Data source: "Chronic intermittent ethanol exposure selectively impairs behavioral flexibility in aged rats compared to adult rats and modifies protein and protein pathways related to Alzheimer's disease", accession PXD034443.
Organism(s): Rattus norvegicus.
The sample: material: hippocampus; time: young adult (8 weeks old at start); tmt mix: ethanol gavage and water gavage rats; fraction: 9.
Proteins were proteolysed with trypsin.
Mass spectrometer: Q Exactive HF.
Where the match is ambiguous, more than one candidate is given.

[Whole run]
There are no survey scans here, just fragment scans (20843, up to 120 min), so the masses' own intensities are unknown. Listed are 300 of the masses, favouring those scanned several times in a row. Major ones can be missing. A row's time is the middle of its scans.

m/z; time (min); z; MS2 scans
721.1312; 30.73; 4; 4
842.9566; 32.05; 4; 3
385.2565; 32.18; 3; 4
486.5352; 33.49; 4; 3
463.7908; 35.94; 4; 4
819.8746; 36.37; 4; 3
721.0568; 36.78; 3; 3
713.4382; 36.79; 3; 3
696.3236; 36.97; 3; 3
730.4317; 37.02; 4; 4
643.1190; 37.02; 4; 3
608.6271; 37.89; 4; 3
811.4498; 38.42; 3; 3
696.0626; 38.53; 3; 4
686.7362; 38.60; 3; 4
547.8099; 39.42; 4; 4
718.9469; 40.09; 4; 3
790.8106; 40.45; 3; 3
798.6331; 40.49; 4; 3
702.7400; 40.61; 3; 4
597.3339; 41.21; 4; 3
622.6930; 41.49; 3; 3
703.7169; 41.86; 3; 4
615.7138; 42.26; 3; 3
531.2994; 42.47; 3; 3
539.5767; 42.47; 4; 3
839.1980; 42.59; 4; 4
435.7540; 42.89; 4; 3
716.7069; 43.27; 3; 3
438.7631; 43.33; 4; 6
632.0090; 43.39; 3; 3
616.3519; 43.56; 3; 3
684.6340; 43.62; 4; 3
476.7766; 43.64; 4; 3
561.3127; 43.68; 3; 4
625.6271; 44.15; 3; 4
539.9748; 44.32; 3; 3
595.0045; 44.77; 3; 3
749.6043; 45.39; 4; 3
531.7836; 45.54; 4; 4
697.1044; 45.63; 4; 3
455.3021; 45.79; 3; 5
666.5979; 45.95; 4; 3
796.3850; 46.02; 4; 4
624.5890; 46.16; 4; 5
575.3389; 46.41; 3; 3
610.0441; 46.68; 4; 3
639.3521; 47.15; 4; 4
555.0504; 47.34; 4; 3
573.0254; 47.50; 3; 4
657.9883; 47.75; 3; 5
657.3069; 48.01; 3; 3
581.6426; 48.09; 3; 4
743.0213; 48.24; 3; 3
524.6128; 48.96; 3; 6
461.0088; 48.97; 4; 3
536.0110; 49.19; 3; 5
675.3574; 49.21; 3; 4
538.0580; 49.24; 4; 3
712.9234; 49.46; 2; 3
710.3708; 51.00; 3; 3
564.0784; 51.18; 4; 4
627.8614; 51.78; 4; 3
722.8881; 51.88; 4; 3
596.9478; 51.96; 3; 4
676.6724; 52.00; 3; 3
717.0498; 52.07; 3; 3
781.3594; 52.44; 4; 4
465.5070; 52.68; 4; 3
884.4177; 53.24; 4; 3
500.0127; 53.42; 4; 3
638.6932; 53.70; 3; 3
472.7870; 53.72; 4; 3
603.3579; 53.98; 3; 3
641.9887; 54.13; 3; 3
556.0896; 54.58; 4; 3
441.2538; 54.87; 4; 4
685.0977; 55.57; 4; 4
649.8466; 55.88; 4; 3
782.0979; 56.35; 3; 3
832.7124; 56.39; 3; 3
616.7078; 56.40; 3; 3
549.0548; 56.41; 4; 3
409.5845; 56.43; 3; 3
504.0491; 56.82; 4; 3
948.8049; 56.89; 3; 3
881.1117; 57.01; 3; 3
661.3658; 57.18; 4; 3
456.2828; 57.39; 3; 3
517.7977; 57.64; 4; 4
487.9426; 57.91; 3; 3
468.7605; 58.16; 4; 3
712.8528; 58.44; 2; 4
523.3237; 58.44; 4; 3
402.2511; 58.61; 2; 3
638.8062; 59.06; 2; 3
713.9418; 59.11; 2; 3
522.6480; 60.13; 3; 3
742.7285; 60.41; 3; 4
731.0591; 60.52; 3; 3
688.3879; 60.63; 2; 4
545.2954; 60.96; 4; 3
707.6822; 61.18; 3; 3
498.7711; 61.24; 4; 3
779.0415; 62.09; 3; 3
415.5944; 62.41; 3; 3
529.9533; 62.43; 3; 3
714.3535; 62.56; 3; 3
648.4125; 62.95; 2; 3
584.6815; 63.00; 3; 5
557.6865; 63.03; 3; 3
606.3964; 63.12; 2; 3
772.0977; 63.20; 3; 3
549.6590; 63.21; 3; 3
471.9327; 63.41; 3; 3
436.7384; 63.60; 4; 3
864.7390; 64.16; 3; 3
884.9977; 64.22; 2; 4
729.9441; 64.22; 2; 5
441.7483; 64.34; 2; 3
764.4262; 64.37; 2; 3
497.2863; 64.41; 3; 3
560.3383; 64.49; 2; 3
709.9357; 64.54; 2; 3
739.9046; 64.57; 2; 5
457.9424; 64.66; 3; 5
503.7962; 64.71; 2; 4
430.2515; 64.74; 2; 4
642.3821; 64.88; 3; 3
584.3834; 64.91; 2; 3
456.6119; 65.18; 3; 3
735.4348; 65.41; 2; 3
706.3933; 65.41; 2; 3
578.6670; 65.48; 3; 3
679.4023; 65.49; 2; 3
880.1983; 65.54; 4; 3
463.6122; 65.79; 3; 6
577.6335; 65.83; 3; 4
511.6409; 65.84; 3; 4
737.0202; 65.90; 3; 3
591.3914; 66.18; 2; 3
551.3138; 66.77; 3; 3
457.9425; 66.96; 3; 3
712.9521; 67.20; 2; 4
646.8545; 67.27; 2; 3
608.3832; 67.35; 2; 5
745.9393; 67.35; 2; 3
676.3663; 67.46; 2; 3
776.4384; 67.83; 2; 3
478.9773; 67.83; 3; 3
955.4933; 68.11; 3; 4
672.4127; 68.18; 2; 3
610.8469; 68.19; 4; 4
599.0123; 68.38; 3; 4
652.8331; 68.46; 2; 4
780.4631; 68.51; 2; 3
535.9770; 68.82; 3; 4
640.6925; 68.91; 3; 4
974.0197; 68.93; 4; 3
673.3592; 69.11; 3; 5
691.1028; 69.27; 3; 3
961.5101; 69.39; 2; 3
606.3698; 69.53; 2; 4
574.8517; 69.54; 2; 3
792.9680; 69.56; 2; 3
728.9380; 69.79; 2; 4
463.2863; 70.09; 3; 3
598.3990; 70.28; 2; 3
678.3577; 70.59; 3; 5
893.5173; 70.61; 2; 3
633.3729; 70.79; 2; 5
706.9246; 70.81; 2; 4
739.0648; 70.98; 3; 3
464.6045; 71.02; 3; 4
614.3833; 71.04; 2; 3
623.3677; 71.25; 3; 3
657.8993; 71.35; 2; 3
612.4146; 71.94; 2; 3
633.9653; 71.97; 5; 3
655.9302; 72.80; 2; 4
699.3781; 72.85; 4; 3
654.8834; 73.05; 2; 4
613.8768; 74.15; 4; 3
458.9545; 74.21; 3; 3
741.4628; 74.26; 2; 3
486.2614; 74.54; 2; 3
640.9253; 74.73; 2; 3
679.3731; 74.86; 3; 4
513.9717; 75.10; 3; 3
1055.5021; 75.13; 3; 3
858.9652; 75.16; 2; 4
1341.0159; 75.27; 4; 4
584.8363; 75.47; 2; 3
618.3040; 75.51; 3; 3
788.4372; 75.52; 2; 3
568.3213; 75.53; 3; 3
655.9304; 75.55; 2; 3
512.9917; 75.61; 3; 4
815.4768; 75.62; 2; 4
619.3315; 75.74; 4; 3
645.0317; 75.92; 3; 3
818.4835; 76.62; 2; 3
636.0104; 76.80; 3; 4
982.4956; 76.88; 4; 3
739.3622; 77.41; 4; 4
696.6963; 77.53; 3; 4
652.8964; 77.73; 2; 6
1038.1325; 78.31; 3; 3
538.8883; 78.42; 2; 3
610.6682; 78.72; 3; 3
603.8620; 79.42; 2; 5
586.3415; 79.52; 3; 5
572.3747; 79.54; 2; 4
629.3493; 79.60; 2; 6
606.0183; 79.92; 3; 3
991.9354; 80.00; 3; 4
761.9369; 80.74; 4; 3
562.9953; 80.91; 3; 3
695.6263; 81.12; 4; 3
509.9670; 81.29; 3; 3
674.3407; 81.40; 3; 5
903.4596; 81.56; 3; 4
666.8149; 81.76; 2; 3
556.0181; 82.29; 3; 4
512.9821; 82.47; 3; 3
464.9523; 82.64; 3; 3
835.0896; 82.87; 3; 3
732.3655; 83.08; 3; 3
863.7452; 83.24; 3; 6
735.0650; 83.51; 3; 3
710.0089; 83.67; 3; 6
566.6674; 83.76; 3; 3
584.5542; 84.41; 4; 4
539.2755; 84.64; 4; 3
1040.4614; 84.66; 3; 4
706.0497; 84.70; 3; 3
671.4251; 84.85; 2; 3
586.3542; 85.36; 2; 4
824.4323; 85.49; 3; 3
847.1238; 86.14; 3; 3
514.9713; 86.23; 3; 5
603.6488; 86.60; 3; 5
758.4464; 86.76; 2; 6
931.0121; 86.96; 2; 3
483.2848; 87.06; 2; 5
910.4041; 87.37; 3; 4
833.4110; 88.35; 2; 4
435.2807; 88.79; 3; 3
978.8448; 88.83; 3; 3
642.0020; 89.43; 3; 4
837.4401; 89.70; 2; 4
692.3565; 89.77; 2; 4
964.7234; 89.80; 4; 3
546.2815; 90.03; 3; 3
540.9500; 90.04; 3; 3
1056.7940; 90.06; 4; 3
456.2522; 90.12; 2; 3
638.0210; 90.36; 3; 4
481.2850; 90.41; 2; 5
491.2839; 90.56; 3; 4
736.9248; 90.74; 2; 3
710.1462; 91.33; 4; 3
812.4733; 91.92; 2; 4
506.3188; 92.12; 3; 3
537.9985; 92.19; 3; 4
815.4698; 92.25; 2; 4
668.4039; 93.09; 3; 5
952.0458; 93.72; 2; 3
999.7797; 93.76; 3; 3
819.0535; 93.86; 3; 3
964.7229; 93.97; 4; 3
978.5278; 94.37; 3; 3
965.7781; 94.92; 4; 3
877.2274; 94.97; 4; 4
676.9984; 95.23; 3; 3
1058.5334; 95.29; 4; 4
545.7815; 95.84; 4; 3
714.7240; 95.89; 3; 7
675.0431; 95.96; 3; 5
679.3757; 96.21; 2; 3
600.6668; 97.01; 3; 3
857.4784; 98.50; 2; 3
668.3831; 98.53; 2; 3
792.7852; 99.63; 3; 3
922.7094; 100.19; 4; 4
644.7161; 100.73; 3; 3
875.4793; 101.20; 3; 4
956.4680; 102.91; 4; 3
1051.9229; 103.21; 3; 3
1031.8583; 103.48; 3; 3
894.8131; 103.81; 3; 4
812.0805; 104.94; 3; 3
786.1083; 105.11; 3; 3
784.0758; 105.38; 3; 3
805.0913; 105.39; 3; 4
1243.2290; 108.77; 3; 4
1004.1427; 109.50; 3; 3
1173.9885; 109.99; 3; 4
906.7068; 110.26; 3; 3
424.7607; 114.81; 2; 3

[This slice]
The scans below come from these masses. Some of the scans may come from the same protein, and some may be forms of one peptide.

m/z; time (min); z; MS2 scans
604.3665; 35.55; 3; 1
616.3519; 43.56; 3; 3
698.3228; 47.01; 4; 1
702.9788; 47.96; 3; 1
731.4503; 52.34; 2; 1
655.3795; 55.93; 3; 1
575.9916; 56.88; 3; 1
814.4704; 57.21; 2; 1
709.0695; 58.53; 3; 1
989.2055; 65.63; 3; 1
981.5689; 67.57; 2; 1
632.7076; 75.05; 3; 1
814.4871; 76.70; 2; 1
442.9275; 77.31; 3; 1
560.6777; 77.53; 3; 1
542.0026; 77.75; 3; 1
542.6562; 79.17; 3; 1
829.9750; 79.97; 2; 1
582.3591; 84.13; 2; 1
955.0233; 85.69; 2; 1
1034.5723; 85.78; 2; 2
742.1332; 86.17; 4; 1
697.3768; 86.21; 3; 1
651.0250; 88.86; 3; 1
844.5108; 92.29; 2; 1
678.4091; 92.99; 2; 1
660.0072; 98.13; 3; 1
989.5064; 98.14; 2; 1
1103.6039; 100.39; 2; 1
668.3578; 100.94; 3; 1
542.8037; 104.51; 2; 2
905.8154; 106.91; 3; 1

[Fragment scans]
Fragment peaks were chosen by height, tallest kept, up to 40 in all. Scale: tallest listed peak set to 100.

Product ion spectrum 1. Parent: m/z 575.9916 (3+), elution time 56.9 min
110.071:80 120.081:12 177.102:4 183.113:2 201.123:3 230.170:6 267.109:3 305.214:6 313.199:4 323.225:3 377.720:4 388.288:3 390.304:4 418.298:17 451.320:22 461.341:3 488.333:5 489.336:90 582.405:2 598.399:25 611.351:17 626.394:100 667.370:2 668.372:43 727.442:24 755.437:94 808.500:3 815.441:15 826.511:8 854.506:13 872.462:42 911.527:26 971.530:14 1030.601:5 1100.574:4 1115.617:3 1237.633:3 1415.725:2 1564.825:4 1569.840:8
Sequence: (+304.21)-LAHEVGFGC(+57.02)K(+304.21)
How sure: very strong
Also possible: nothing close
Matched peaks: 110.071 [imm H], 120.081 [imm F], 267.109 [int HE], 305.214 [cleaved tag], 390.304 [a1], 418.298 [b1], 451.320 [y1], 461.341 [a2], 489.336 [b2], 598.399 [a3], 611.351 [y2], 626.394 [b3], 668.372 [y3], 727.442 [a4], 755.437 [b4], 815.441 [y4], 826.511 [a5], 854.506 [b5], 872.462 [y5], 911.527 [b6], 971.530 [y6], 1100.574 [y7], 1115.617 [b8], 1237.633 [y8]

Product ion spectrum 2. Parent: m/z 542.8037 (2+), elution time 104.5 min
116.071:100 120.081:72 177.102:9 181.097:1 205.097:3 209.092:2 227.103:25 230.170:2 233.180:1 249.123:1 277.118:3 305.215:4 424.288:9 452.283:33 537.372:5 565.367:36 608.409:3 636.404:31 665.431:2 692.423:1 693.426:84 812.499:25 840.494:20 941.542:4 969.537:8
Sequence: (+304.21)-FLAGFEP
How sure: very strong
Also possible: nothing close
Matched peaks: 116.071 [y1], 120.081 [imm F], 177.102 [int GF-CO], 205.097 [int GF], 227.103 [y2-H2O], 249.123 [int FE-CO], 277.118 [int FE], 305.215 [cleaved tag], 424.288 [a1], 452.283 [b1], 537.372 [a2], 565.367 [b2], 608.409 [a3], 636.404 [b3], 665.431 [a4], 693.426 [b4], 812.499 [a5], 840.494 [b5], 941.542 [a6], 969.537 [b6]

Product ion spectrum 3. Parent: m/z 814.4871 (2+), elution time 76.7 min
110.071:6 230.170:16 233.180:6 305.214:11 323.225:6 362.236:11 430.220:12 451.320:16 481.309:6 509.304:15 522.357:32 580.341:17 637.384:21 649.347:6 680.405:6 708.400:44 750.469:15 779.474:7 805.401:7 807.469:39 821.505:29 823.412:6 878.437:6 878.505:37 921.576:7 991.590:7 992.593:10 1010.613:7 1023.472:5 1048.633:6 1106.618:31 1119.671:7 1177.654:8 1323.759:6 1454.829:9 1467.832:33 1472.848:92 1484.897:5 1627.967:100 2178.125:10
Sequence: (+304.21)-GFAQVAIDAK(+304.21)
How sure: very strong
Also possible: nothing close
Matched peaks: 305.214 [cleaved tag], 362.236 [b1], 451.320 [y1], 481.309 [a2], 509.304 [b2], 522.357 [y2], 580.341 [b3], 637.384 [y3], 680.405 [a4], 708.400 [b4], 750.469 [y4], 779.474 [a5], 807.469 [b5], 821.505 [y5], 878.505 [b6], 991.590 [b7], 1048.633 [y7], 1106.618 [b8], 1119.671 [y8], 1177.654 [b9], 1627.967 [p]

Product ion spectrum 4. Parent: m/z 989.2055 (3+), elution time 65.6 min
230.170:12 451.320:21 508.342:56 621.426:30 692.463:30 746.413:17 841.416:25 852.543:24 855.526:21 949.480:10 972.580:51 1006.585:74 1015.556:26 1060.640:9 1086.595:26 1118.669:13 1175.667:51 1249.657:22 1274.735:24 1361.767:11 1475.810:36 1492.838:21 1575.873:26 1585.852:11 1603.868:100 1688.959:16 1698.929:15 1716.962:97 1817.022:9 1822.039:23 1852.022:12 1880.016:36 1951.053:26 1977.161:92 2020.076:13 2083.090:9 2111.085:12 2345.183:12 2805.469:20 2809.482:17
Sequence: (+304.21)-K(+304.21)DHADVSNQLYAC(+57.02)YAIGK(+304.21)
How sure: very strong
Also possible: nothing close
Matched peaks: 451.320 [y1], 508.342 [y2], 621.426 [y3], 692.463 [y4], 852.543 [b2], 855.526 [y5], 972.580 [b3-NH3], 1015.556 [y6], 1060.640 [b4], 1086.595 [y7], 1175.667 [b5], 1249.657 [y8], 1274.735 [b6], 1361.767 [b7], 1475.810 [b8], 1575.873 [a9], 1585.852 [b9-H2O], 1603.868 [b9], 1688.959 [a10], 1698.929 [b10-H2O], 1716.962 [b10], 1852.022 [a11], 1880.016 [b11], 1951.053 [b12], 2083.090 [a13], 2111.085 [b13], 2345.183 [b15]

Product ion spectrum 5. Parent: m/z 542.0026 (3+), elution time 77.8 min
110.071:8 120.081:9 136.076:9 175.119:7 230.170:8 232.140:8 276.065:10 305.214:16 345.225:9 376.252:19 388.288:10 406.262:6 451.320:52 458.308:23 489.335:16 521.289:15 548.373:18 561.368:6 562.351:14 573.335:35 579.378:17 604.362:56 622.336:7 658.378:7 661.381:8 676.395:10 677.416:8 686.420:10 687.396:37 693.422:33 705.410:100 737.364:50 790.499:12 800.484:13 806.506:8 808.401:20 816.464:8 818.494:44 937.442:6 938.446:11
Sequence: (+304.21)-AIDTIINQK(+304.21)
How sure: very strong
Also possible: nothing close
Matched peaks: 305.214 [cleaved tag], 376.252 [b1], 451.320 [y1], 489.335 [b2], 561.368 [y2-H2O], 562.351 [y2-NH3], 579.378 [y2], 604.362 [b3], 676.395 [y3-NH3], 677.416 [a4], 687.396 [b4-H2O], 693.422 [y3], 705.410 [b4], 790.499 [a5], 800.484 [b5-H2O], 806.506 [y4], 818.494 [b5]

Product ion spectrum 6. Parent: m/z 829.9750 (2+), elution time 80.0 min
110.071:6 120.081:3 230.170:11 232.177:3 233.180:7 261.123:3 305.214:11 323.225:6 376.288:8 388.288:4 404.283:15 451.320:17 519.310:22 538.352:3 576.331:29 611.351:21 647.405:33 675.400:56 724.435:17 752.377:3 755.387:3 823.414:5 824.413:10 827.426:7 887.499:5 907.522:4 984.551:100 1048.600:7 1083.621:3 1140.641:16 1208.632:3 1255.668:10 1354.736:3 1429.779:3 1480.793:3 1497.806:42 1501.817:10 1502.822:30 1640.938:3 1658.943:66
Sequence: (+304.21)-VDGVPYLC(+57.02)K(+304.21)
How sure: very strong
Also possible: nothing close
Matched peaks: 261.123 [int PY], 305.214 [cleaved tag], 376.288 [a1], 404.283 [b1], 451.320 [y1], 519.310 [b2], 576.331 [b3], 611.351 [y2], 647.405 [a4], 675.400 [b4], 724.435 [y3], 887.499 [y4], 984.551 [y5], 1048.600 [b7], 1083.621 [y6], 1140.641 [y7], 1208.632 [b8], 1255.668 [y8], 1658.943 [p]

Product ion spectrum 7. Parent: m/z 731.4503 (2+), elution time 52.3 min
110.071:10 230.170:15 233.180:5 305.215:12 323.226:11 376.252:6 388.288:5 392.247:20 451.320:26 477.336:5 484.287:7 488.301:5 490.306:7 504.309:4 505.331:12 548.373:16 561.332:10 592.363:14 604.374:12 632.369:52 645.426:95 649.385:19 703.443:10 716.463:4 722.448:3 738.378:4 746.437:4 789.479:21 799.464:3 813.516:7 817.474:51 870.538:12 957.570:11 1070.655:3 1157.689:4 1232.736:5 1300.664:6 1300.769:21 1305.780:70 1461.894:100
Sequence: (+304.21)-SISGPAPPK(+304.21)
How sure: very strong
Also possible: nothing close
Matched peaks: 305.215 [cleaved tag], 392.247 [b1], 451.320 [y1], 477.336 [a2], 505.331 [b2], 548.373 [y2], 592.363 [b3], 645.426 [y3], 649.385 [b4], 716.463 [y4], 722.448 [p-H2O++], 746.437 [b5], 789.479 [a6], 799.464 [b6-H2O], 813.516 [y5], 817.474 [b6], 870.538 [y6], 957.570 [y7], 1070.655 [y8], 1461.894 [p]

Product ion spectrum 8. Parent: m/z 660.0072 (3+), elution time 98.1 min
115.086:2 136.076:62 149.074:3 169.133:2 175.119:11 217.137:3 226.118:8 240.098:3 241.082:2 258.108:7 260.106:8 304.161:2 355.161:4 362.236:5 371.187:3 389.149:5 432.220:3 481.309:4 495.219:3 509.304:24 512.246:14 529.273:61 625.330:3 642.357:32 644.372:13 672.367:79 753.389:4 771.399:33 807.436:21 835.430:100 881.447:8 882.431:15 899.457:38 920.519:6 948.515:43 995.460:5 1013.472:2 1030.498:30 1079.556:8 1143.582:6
Sequence: (+304.21)-GFYYLMQELPQER
How sure: very strong
Also possible: nothing close
Matched peaks: 136.076 [imm Y], 175.119 [y1], 226.118 [int PQ], 240.098 [int QE-H2O], 258.108 [int QE], 260.106 [int MQ], 304.161 [y2], 355.161 [int PQE], 362.236 [b1], 389.149 [int MQE], 432.220 [y3], 481.309 [a2], 509.304 [b2], 512.246 [y4-NH3], 529.273 [y4], 625.330 [y5-NH3], 642.357 [y5], 644.372 [a3], 672.367 [b3], 753.389 [y6-H2O], 771.399 [y6], 807.436 [a4], 835.430 [b4], 881.447 [y7-H2O], 882.431 [y7-NH3], 899.457 [y7], 920.519 [a5], 948.515 [b5], 1013.472 [y8-NH3], 1030.498 [y8], 1079.556 [b6], 1143.582 [y9]

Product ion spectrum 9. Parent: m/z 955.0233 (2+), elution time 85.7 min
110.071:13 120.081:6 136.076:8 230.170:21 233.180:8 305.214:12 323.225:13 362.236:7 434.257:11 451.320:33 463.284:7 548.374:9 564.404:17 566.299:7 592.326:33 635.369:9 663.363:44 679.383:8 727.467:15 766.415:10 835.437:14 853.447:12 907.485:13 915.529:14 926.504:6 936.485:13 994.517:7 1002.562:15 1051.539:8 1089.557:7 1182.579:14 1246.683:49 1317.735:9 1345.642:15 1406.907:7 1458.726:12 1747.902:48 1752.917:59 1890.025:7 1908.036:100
Sequence: (+304.21)-GTEAPFSGMYLK(+304.21)
How sure: very strong
Also possible: nothing close
Matched peaks: 120.081 [imm F], 136.076 [imm Y], 305.214 [cleaved tag], 362.236 [b1], 451.320 [y1], 463.284 [b2], 564.404 [y2], 592.326 [b3], 635.369 [a4], 663.363 [b4], 727.467 [y3], 907.485 [b6], 915.529 [y5], 994.517 [b7], 1002.562 [y6], 1051.539 [b8], 1182.579 [b9], 1246.683 [y8], 1345.642 [b10], 1458.726 [b11]

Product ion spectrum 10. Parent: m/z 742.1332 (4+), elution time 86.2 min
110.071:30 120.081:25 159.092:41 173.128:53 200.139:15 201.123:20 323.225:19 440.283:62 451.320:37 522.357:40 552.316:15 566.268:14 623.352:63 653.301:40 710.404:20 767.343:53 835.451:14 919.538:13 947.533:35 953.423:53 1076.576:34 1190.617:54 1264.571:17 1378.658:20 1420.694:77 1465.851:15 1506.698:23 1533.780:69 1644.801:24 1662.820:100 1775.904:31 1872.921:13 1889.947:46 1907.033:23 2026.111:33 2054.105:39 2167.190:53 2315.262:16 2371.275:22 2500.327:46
Sequence: (+304.21)-SLITHAPNLENIELYWNSYNNR
How sure: weak
Also possible: nothing close
Matched peaks: 110.071 [imm H], 159.092 [imm W], 566.268 [y4], 653.301 [y5], 767.343 [y6], 953.423 [y7]

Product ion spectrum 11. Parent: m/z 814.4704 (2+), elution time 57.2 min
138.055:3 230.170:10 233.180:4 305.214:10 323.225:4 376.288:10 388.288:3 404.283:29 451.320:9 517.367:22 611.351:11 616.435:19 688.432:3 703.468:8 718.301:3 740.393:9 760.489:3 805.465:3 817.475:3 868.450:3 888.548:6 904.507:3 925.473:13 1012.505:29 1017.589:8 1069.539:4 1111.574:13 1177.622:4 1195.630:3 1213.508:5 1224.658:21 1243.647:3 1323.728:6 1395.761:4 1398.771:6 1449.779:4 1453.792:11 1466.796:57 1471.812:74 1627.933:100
Sequence: (+304.21)-VLVSGQEC(+57.02)K(+304.21)
How sure: very strong
Also possible: nothing close
Matched peaks: 305.214 [cleaved tag], 376.288 [a1], 404.283 [b1], 451.320 [y1], 517.367 [b2], 611.351 [y2], 616.435 [b3], 703.468 [b4], 740.393 [y3], 760.489 [b5], 805.465 [p-H2O++], 868.450 [y4], 888.548 [b6], 925.473 [y5], 1012.505 [y6], 1017.589 [b7], 1111.574 [y7], 1177.622 [b8], 1224.658 [y8], 1627.933 [p]

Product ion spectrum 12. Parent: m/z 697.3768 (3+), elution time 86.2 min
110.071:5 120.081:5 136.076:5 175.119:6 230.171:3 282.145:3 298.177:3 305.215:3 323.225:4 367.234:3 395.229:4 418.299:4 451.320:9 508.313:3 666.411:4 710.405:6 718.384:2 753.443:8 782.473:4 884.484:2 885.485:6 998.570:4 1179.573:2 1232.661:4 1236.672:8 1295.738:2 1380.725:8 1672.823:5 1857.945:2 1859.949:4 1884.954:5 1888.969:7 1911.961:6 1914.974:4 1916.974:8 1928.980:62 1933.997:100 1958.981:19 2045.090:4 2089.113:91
Sequence: no peptide assigned

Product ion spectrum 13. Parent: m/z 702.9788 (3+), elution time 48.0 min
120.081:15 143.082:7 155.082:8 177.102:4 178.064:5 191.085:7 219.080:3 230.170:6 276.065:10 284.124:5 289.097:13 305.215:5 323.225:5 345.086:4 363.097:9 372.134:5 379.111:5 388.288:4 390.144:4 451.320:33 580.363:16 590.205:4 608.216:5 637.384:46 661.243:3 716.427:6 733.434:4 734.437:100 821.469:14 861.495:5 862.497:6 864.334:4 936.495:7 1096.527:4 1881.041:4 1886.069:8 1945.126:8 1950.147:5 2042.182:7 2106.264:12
Sequence: SMC(+57.02)QTAQGFC(+57.02)DSPGEK(+304.21)
How sure: very strong
Also possible: nothing close
Matched peaks: 120.081 [imm F], 155.082 [int PG], 191.085 [a2], 219.080 [b2], 276.065 [int C(+57.02)D], 284.124 [int PGE], 289.097 [int C(+57.02)Q], 305.215 [cleaved tag], 345.086 [int C(+57.02)DS-H2O], 363.097 [int C(+57.02)DS], 372.134 [int C(+57.02)QT-H2O], 379.111 [b3], 390.144 [int C(+57.02)QT], 451.320 [y1], 580.363 [y2], 590.205 [b5-H2O], 608.216 [b5], 637.384 [y3], 661.243 [b6-H2O], 716.427 [y4-H2O], 734.437 [y4], 821.469 [y5], 864.334 [b8], 936.495 [y6], 1096.527 [y7]

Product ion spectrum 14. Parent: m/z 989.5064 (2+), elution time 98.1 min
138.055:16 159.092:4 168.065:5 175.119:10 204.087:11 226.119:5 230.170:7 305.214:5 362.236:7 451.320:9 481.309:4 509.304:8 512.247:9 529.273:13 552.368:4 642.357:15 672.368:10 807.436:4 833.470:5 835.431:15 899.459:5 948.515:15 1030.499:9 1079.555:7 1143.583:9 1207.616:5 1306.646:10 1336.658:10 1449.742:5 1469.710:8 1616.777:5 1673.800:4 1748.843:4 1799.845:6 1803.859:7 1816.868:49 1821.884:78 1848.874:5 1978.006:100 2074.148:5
The same neutral mass as scan 8, in a different charge state and at about the same time. The peaks in common include scan 8's b5, b6, y1, y4, y5, y7, y8 and y9.
Sequence: (+304.21)-GFYYLMQELPQER
How sure: very strong
Also possible: nothing close
Matched peaks: 175.119 [y1], 305.214 [cleaved tag], 362.236 [b1], 481.309 [a2], 509.304 [b2], 512.247 [y4-NH3], 529.273 [y4], 642.357 [y5], 672.368 [b3], 807.436 [a4], 835.431 [b4], 899.459 [y7], 948.515 [b5], 1030.499 [y8], 1079.555 [b6], 1143.583 [y9], 1207.616 [b7], 1306.646 [y10], 1336.658 [b8], 1449.742 [b9], 1469.710 [y11], 1616.777 [y12], 1978.006 [p]

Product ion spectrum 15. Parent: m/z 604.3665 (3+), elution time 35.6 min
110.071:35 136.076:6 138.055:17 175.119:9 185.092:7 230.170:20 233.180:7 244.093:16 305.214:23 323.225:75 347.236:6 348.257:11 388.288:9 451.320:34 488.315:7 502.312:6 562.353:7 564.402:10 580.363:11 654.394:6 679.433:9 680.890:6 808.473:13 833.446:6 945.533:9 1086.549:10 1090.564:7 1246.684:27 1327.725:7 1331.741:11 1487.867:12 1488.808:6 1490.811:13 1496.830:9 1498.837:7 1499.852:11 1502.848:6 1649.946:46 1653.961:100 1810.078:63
Sequence: (+304.21)-K(+304.21)EHEVEK(+304.21)
How sure: very strong
Also possible: nothing close
Matched peaks: 110.071 [imm H], 305.214 [cleaved tag], 451.320 [y1], 502.312 [b3++], 562.353 [y2-H2O], 580.363 [y2], 679.433 [y3], 680.890 [b6++], 808.473 [y4], 945.533 [y5]

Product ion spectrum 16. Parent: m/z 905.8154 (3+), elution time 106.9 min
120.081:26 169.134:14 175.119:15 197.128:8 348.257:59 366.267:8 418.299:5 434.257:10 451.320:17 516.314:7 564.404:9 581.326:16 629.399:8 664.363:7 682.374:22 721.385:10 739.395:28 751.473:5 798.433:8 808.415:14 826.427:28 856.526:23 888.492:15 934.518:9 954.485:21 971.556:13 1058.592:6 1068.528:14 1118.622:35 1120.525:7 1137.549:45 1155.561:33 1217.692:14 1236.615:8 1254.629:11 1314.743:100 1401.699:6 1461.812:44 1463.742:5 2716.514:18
Sequence: (+304.21)-EFTGSQNSVFPVFDNLLLLDR
How sure: very strong
Also possible: nothing close
Matched peaks: 120.081 [imm F], 169.134 [int PV-CO], 175.119 [y1], 197.128 [int PV], 434.257 [b1], 516.314 [y4], 581.326 [b2], 629.399 [y5], 664.363 [b3-H2O], 682.374 [b3], 721.385 [b4-H2O], 739.395 [b4], 798.433 [a5], 808.415 [b5-H2O], 826.427 [b5], 856.526 [y7], 954.485 [b6], 971.556 [y8], 1068.528 [b7], 1118.622 [y9], 1137.549 [b8-H2O], 1155.561 [b8], 1217.692 [y10], 1236.615 [b9-H2O], 1254.629 [b9], 1314.743 [y11], 1401.699 [b10], 1461.812 [y12]

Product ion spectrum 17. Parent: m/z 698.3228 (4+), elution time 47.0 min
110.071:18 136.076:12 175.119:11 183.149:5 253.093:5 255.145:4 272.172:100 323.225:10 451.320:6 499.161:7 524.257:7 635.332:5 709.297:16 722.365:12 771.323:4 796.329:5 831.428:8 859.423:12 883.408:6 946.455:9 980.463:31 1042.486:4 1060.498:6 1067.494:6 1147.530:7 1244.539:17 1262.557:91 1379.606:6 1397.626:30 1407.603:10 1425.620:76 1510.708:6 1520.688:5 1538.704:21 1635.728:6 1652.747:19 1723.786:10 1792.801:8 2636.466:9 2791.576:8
Sequence: (+304.21)-SENSHSNSDYINASPIMDHDPR
How sure: very strong
Also possible: nothing close
Matched peaks: 110.071 [imm H], 136.076 [imm Y], 175.119 [y1], 253.093 [int DH], 255.145 [y2-NH3], 272.172 [y2], 499.161 [int MDHD], 524.257 [y4], 635.332 [b3], 709.297 [int PIMDHD], 722.365 [b4], 831.428 [a5], 859.423 [b5], 883.408 [y7], 946.455 [b6], 980.463 [y8], 1042.486 [b7-H2O], 1060.498 [b7], 1067.494 [y9], 1147.530 [b8], 1244.539 [b9-H2O], 1262.557 [b9], 1397.626 [a10], 1407.603 [b10-H2O], 1425.620 [b10], 1510.708 [y13-H2O], 1520.688 [b11-H2O], 1538.704 [b11], 1635.728 [b12-NH3], 1652.747 [b12], 1723.786 [b13], 1792.801 [b14-H2O]

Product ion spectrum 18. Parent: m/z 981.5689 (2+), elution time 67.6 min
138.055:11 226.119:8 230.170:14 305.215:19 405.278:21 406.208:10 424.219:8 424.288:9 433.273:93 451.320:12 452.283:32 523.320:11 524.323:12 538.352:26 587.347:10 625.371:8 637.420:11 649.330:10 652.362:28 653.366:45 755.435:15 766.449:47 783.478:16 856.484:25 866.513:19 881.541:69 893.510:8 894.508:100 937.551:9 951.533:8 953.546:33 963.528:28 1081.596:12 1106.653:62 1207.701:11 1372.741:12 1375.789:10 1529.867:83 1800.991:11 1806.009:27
Sequence: (+304.21)-QPGPATPQPFVSK(+304.21)
How sure: very strong
Also possible: nothing close
Matched peaks: 226.119 [int PQ], 305.215 [cleaved tag], 405.278 [a1], 424.219 [int TPQP], 433.273 [b1], 451.320 [y1], 538.352 [y2], 587.347 [b3], 637.420 [y3], 755.435 [b5], 856.484 [b6], 881.541 [y5], 953.546 [b7], 1081.596 [b8], 1106.653 [y7], 1207.701 [y8], 1375.789 [y10], 1529.867 [y12]

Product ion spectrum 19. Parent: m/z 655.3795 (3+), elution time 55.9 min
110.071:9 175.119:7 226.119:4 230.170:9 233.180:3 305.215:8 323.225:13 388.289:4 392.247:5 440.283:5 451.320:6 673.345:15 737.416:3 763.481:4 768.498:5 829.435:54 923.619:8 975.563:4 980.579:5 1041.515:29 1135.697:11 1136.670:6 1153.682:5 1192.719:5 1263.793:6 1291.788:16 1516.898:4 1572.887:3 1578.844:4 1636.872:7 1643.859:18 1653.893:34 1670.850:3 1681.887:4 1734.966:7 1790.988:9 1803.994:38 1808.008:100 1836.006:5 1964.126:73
Sequence: (+304.21)-SVK(+304.21)PDGVPQLC(+57.02)R
How sure: very strong
Also possible: nothing close
Matched peaks: 175.119 [y1], 305.215 [cleaved tag], 392.247 [b1], 673.345 [y5], 737.416 [y10++], 829.435 [y7], 923.619 [b3], 1041.515 [y9], 1135.697 [b5], 1192.719 [b6], 1263.793 [a7], 1291.788 [b7], 1516.898 [b9], 1572.887 [y11], 1964.126 [p]

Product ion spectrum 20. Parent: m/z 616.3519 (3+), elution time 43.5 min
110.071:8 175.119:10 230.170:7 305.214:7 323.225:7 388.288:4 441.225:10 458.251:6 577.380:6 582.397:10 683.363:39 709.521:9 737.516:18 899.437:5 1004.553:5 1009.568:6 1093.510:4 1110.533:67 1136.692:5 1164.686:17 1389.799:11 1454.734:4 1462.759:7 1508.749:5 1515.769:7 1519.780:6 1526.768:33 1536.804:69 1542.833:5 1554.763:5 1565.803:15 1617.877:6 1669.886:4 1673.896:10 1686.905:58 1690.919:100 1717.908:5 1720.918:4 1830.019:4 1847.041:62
Sequence: (+304.21)-K(+304.21)PNSEPQPWR
How sure: very strong
Also possible: nothing close
Matched peaks: 175.119 [y1], 305.214 [cleaved tag], 441.225 [y3-NH3], 458.251 [y3], 683.363 [y5], 709.521 [a1], 737.516 [b1], 899.437 [y7], 1093.510 [y9-NH3], 1110.533 [y9], 1136.692 [a5], 1164.686 [b5], 1389.799 [b7], 1847.041 [p]

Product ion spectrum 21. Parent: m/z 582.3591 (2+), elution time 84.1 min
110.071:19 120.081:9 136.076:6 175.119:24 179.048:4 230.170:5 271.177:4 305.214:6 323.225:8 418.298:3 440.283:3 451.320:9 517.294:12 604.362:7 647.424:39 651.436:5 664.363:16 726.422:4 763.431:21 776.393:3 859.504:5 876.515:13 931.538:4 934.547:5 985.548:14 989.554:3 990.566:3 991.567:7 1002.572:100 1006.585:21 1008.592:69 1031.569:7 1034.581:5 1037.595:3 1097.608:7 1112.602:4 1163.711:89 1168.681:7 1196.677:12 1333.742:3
Sequence: (+304.21)-PDFVLIR
How sure: very strong
Also possible: nothing close
Matched peaks: 120.081 [imm F], 175.119 [y1], 271.177 [y2-NH3], 305.214 [cleaved tag], 517.294 [b2], 647.424 [y5], 664.363 [b3], 763.431 [b4], 876.515 [b5], 1163.711 [p]

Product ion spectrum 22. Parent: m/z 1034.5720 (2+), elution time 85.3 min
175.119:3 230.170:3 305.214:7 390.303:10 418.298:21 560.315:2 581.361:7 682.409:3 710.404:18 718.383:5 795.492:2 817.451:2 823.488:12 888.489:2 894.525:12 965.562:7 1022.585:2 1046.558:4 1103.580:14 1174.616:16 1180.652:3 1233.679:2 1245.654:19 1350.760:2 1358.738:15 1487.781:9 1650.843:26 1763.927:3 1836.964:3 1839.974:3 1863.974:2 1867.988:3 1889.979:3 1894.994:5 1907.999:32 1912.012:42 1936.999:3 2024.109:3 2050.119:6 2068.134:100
Sequence: (+304.21)-IYELAAGGTAVGTGLNTR
How sure: very strong
Also possible: nothing close
Matched peaks: 175.119 [y1], 305.214 [cleaved tag], 390.303 [a1], 418.298 [b1], 560.315 [y5], 581.361 [b2], 682.409 [a3], 710.404 [b3], 718.383 [y7], 795.492 [a4], 817.451 [y8], 823.488 [b4], 888.489 [y9], 894.525 [b5], 965.562 [b6], 1022.585 [b7], 1046.558 [y11], 1103.580 [y12], 1174.616 [y13], 1180.652 [b9], 1233.679 [b10-H2O], 1245.654 [y14], 1350.760 [b11], 1358.738 [y15], 1487.781 [y16], 1650.843 [y17], 2068.134 [p]

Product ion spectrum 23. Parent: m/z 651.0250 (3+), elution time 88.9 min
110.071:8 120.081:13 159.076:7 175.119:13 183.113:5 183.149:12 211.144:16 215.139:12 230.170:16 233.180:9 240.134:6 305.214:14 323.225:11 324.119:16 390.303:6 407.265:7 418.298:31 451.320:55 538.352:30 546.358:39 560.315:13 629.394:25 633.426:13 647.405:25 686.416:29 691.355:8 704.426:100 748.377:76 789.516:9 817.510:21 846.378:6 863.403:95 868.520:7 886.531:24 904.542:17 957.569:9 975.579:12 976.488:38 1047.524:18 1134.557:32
Sequence: (+304.21)-IQTGISAIDGMNSIAR
How sure: very strong
Also possible: nothing close
Matched peaks: 159.076 [int TG], 175.119 [y1], 305.214 [cleaved tag], 390.303 [a1], 418.298 [b1], 546.358 [b2], 560.315 [y5], 629.394 [b3-H2O], 647.405 [b3], 686.416 [b4-H2O], 691.355 [y6], 704.426 [b4], 748.377 [y7], 789.516 [a5], 817.510 [b5], 846.378 [y8-NH3], 863.403 [y8], 886.531 [b6-H2O], 904.542 [b6], 957.569 [b7-H2O], 975.579 [b7], 976.488 [y9], 1047.524 [y10], 1134.557 [y11]

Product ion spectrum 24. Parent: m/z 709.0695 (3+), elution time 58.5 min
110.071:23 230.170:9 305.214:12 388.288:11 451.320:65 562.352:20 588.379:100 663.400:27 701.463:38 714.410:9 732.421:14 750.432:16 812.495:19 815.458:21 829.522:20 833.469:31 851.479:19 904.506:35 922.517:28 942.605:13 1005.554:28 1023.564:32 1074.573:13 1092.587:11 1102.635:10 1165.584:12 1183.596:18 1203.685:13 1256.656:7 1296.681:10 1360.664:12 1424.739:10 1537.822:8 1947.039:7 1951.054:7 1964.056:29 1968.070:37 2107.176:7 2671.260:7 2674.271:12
Sequence: (+304.21)-GTVTSTATC(+57.02)IQLHK(+304.21)
How sure: very strong
Also possible: nothing close
Matched peaks: 110.071 [imm H], 305.214 [cleaved tag], 451.320 [y1], 562.352 [b3], 588.379 [y2], 663.400 [b4], 701.463 [y3], 732.421 [b5-H2O], 750.432 [b5], 812.495 [y4-NH3], 829.522 [y4], 833.469 [b6-H2O], 851.479 [b6], 904.506 [b7-H2O], 922.517 [b7], 942.605 [y5], 1005.554 [b8-H2O], 1023.564 [b8], 1102.635 [y6], 1165.584 [b9-H2O], 1183.596 [b9], 1203.685 [y7], 1296.681 [b10], 1424.739 [b11], 1537.822 [b12]

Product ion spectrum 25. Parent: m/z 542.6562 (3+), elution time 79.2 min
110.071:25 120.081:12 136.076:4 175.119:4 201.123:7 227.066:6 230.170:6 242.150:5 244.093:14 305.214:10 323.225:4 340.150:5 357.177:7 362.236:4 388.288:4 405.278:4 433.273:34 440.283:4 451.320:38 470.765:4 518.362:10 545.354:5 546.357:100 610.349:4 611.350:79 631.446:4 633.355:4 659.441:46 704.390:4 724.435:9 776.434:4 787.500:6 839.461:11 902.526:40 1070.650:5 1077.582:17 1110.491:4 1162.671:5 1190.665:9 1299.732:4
Sequence: (+304.21)-GALLQDIC(+57.02)K(+304.21)
How sure: very strong
Also possible: nothing close
Matched peaks: 242.150 [int LQ], 244.093 [int QD], 305.214 [cleaved tag], 357.177 [int LQD], 362.236 [b1], 405.278 [a2], 433.273 [b2], 451.320 [y1], 518.362 [a3], 546.357 [b3], 611.350 [y2], 631.446 [a4], 659.441 [b4], 724.435 [y3], 787.500 [b5], 839.461 [y4], 902.526 [b6]

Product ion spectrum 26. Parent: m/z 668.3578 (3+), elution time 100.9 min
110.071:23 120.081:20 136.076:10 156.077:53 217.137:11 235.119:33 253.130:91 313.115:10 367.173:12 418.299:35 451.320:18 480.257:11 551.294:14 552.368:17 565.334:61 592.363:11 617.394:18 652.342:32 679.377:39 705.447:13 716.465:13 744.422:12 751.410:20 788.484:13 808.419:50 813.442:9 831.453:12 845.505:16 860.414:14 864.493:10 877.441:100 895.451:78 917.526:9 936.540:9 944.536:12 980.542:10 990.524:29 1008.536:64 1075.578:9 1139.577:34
Sequence: (+304.21)-LM(+15.99)NESLMLVTALNPH
How sure: very strong
Also possible: nothing close
Matched peaks: 110.071 [imm H], 156.077 [y1], 235.119 [y2-H2O], 253.130 [y2], 367.173 [y3], 418.299 [b1], 480.257 [y4], 551.294 [y5], 565.334 [b2], 652.342 [y6], 679.377 [b3], 744.422 [b4-CH4SO], 751.410 [y7], 808.419 [b4], 831.453 [b5-CH4SO], 864.493 [y8], 877.441 [b5-H2O], 895.451 [b5], 944.536 [b6-CH4SO], 980.542 [a6], 990.524 [b6-H2O], 1008.536 [b6], 1075.578 [b7-CH4SO], 1139.577 [b7]

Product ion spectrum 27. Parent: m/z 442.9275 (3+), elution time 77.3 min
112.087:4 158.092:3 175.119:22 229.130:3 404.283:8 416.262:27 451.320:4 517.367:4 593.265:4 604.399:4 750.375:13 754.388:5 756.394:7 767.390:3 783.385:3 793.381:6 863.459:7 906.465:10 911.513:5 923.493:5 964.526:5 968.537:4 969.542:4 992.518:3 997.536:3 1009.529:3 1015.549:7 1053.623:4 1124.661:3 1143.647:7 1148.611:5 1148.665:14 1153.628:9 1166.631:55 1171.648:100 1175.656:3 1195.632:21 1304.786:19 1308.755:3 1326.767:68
Sequence: (+304.21)-VLSIGDGIAR + a sodium ion in place of a proton (+21.982 Da) (site open)
How sure: strong
Also possible: nothing close
Matched peaks: 112.087 [imm R-NH3], 158.092 [y1-NH3], 175.119 [y1], 229.130 [y2-NH3], 404.283 [b1], 416.262 [y4], 517.367 [b2], 593.265 [y6-NH3], 604.399 [b3], 793.381 [y8-NH3], 906.465 [y9-NH3], 911.513 [b6], 923.493 [y9], 968.537 [b7], 969.542 [b7 M+1], 1326.767 [p]

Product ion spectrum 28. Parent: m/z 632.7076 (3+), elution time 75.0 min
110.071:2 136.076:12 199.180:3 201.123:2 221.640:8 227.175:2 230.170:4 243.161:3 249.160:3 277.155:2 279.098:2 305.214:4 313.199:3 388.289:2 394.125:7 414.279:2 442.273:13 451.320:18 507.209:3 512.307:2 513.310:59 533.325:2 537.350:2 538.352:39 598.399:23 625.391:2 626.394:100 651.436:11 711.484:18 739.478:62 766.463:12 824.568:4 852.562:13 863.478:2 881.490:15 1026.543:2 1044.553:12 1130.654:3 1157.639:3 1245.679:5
Sequence: (+304.21)-HALIIYDDLSK(+304.21)
How sure: very strong
Also possible: nothing close
Matched peaks: 110.071 [imm H], 136.076 [imm Y], 199.180 [int LI-CO], 201.123 [int LS], 221.640 [b1++], 227.175 [int LI], 249.160 [int IY-CO], 277.155 [int IY], 279.098 [int YD], 305.214 [cleaved tag], 394.125 [int YDD], 414.279 [a1], 442.273 [b1], 451.320 [y1], 507.209 [int IYDD], 513.310 [b2], 538.352 [y2], 598.399 [a3], 626.394 [b3], 651.436 [y3], 711.484 [a4], 739.478 [b4], 766.463 [y4], 824.568 [a5], 852.562 [b5], 863.478 [y5-H2O], 881.490 [y5], 1026.543 [y6-H2O], 1044.553 [y6], 1130.654 [b7], 1157.639 [y7], 1245.679 [b8]

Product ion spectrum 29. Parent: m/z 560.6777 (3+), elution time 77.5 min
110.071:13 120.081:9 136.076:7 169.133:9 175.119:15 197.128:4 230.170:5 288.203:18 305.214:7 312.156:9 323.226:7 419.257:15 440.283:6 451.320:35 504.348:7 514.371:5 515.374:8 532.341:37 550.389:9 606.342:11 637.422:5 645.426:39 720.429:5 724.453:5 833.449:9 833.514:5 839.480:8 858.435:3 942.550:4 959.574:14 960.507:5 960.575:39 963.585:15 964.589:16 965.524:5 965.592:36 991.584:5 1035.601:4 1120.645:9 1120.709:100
Sequence: (+304.21)-NILPVDSSVK(+304.21)
How sure: very strong
Also possible: nothing close
Matched peaks: 305.214 [cleaved tag], 312.156 [int PVD], 419.257 [b1], 451.320 [y1], 504.348 [a2], 532.341 [b2], 550.389 [y2], 637.422 [y3], 645.426 [b3], 724.453 [y4], 839.480 [y5], 1035.601 [y7]

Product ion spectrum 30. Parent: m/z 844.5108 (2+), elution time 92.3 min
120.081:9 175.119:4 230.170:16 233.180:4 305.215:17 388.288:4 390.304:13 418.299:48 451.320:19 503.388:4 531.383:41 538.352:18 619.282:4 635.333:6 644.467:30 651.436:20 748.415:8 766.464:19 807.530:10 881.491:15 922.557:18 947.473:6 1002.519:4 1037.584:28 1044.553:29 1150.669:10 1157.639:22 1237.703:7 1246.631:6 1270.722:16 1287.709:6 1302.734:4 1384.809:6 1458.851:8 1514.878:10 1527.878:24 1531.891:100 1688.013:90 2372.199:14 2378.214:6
Against scan 28, this peptide measures about 208.09 Da lighter. Shared peaks include that scan's y1, y2, y3, y4, y5, y6 and y7. Shifted by that mass: scan 28's b3 to 418.299 (b1 here), b4 to 531.383 (b2 here), b5 to 644.467 (b3 here), b7 to 922.557 (b5 here), b8 to 1037.584 (b6 here).
Sequence: (+304.21)-LIIYDDLSK(+304.21)
How sure: very strong
Also possible: nothing close
Matched peaks: 305.215 [cleaved tag], 390.304 [a1], 418.299 [b1], 451.320 [y1], 503.388 [a2], 531.383 [b2], 538.352 [y2], 644.467 [b3], 651.436 [y3], 766.464 [y4], 807.530 [b4], 881.491 [y5], 922.557 [b5], 1037.584 [b6], 1044.553 [y6], 1150.669 [b7], 1157.639 [y7], 1237.703 [b8], 1270.722 [y8], 1688.013 [p]

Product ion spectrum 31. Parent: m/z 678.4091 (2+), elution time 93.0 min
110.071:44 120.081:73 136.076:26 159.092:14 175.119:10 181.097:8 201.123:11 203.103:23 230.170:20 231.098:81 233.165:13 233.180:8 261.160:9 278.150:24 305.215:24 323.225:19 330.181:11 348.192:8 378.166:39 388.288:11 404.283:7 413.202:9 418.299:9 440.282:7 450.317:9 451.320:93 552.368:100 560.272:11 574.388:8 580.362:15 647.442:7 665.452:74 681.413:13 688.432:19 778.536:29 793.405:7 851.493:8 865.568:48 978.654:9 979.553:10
Sequence: TEFLSLLTK(+304.21)
How sure: very strong
Also possible: nothing close
Matched peaks: 120.081 [imm F], 201.123 [int LS], 203.103 [a2], 231.098 [b2], 233.165 [int FL-CO], 261.160 [int FL], 305.215 [cleaved tag], 330.181 [int FLS-H2O], 348.192 [int FLS], 378.166 [b3], 451.320 [y1], 552.368 [y2], 560.272 [b5-H2O], 647.442 [y3-H2O], 665.452 [y3], 778.536 [y4], 865.568 [y5], 978.654 [y6]

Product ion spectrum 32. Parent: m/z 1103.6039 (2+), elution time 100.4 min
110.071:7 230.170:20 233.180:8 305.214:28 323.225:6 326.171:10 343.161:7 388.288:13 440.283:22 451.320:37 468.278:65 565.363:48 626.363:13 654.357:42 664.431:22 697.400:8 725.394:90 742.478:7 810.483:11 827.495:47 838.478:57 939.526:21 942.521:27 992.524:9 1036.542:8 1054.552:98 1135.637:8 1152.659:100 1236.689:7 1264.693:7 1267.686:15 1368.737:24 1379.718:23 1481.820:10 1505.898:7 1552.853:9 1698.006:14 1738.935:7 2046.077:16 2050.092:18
Sequence: (+304.21)-YWAITDPIDYVNK(+304.21)
How sure: very strong
Also possible: nothing close
Matched peaks: 305.214 [cleaved tag], 326.171 [int DPI], 440.283 [a1], 451.320 [y1], 468.278 [b1], 565.363 [y2], 626.363 [a2], 654.357 [b2], 664.431 [y3], 697.400 [a3], 725.394 [b3], 810.483 [a4], 827.495 [y4], 838.478 [b4], 939.526 [b5], 942.521 [y5], 1036.542 [b6-H2O], 1054.552 [b6], 1135.637 [y7-NH3], 1152.659 [y7], 1236.689 [a8], 1264.693 [b8], 1267.686 [y8], 1368.737 [y9], 1379.718 [b9], 1481.820 [y10], 1552.853 [y11], 1738.935 [y12]

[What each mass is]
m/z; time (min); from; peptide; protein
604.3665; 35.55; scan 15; (+304.21)-K(+304.21)EHEVEK(+304.21); Vps33a
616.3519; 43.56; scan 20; (+304.21)-K(+304.21)PNSEPQPWR; Ptprn2
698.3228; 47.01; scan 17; (+304.21)-SENSHSNSDYINASPIMDHDPR; Ptprn2
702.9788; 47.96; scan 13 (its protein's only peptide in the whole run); SMC(+57.02)QTAQGFC(+57.02)DSPGEK(+304.21); Vps51 (rests on one peptide)
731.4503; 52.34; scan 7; (+304.21)-SISGPAPPK(+304.21); Syn1
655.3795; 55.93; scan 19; (+304.21)-SVK(+304.21)PDGVPQLC(+57.02)R; a variant or close relative of Dip2a
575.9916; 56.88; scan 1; (+304.21)-LAHEVGFGC(+57.02)K(+304.21); Park7
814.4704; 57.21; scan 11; (+304.21)-VLVSGQEC(+57.02)K(+304.21); Dgka
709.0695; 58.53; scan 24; (+304.21)-GTVTSTATC(+57.02)IQLHK(+304.21); Dip2a
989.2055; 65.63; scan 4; (+304.21)-K(+304.21)DHADVSNQLYAC(+57.02)YAIGK(+304.21); Atp6v1b2
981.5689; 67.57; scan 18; (+304.21)-QPGPATPQPFVSK(+304.21); Mrtfb
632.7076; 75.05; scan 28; (+304.21)-HALIIYDDLSK(+304.21); Atp5f1a
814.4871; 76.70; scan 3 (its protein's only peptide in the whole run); (+304.21)-GFAQVAIDAK(+304.21); Tmem68 (rests on one peptide)
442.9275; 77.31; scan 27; (+304.21)-VLSIGDGIAR + a sodium ion in place of a proton (+21.982 Da) (site open); Atp5f1a
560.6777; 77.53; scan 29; (+304.21)-NILPVDSSVK(+304.21); Mrtfb
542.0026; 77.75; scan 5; (+304.21)-AIDTIINQK(+304.21); Atp5f1a
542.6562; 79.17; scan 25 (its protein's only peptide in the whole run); (+304.21)-GALLQDIC(+57.02)K(+304.21); Wipf2 (rests on one peptide)
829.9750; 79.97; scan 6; (+304.21)-VDGVPYLC(+57.02)K(+304.21); Dip2a
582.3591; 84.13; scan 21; (+304.21)-PDFVLIR; Syn1 (or a close relative)
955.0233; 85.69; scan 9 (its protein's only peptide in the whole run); (+304.21)-GTEAPFSGMYLK(+304.21); Msrb2 (rests on one peptide)
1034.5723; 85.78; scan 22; (+304.21)-IYELAAGGTAVGTGLNTR; Fh
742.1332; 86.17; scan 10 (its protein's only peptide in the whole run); (+304.21)-SLITHAPNLENIELYWNSYNNR (uncertain); Ndrg2, if the peptide is right (rests on one peptide)
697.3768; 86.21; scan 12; unassigned; -
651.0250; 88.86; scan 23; (+304.21)-IQTGISAIDGMNSIAR; Atp6v1b2
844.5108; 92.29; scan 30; (+304.21)-LIIYDDLSK(+304.21); Atp5f1a
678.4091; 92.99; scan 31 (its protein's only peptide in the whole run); TEFLSLLTK(+304.21); Myo1e (rests on one peptide)
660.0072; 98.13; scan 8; (+304.21)-GFYYLMQELPQER; Acadl
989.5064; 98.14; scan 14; (+304.21)-GFYYLMQELPQER; Acadl
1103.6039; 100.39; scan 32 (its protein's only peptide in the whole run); (+304.21)-YWAITDPIDYVNK(+304.21); Htr1a (rests on one peptide)
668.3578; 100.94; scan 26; (+304.21)-LM(+15.99)NESLMLVTALNPH; Fh
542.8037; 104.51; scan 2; (+304.21)-FLAGFEP; Atp5f1a
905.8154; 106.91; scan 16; (+304.21)-EFTGSQNSVFPVFDNLLLLDR; Vps33a

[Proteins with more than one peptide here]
- Scans 2, 5, 27, 28 and 30: 5 peptides of ATP synthase F(1) complex subunit alpha, mitochondrial (Atp5f1a, P15999). These scans cover residues 74-83, 222-230, 306-316 and 547-553 of its 553 residues.
- Scans 4 and 23: 2 peptides of V-type proton ATPase subunit B, brain isoform (Atp6v1b2, P62815). These scans cover residues 170-185 and 413-430 of its 511 residues.
- Scans 6, 19 and 24: 3 peptides of Disco-interacting protein 2 homolog A (Dip2a, F1LZ43) or of its close relatives.
- Scans 7 and 21: 2 peptides of Synapsin-1 (Syn1, P09951). These scans cover residues 180-186 and 566-574 of its 704 residues. 1 of the peptides could also come from a close relative.
- Scans 15 and 16: 2 peptides of Vacuolar protein sorting-associated protein 33A (Vps33a, Q63615). These scans cover residues 56-62 and 212-232 of its 597 residues.
- Scans 17 and 20: 2 peptides of Receptor-type tyrosine-protein phosphatase N2 (Ptprn2, Q63475). These scans cover residues 448-457 and 780-801 of its 1004 residues.
- Scans 18 and 29: 2 peptides of Myocardin related transcription factor B (Mrtfb, A0A8I6GJE3). These scans cover residues 192-201 and 843-855 of its 1124 residues.
- Scans 22 and 26: 2 peptides of Fumarate hydratase, mitochondrial (Fh, P14408). These scans cover residues 266-283 and 445-459 of its 507 residues.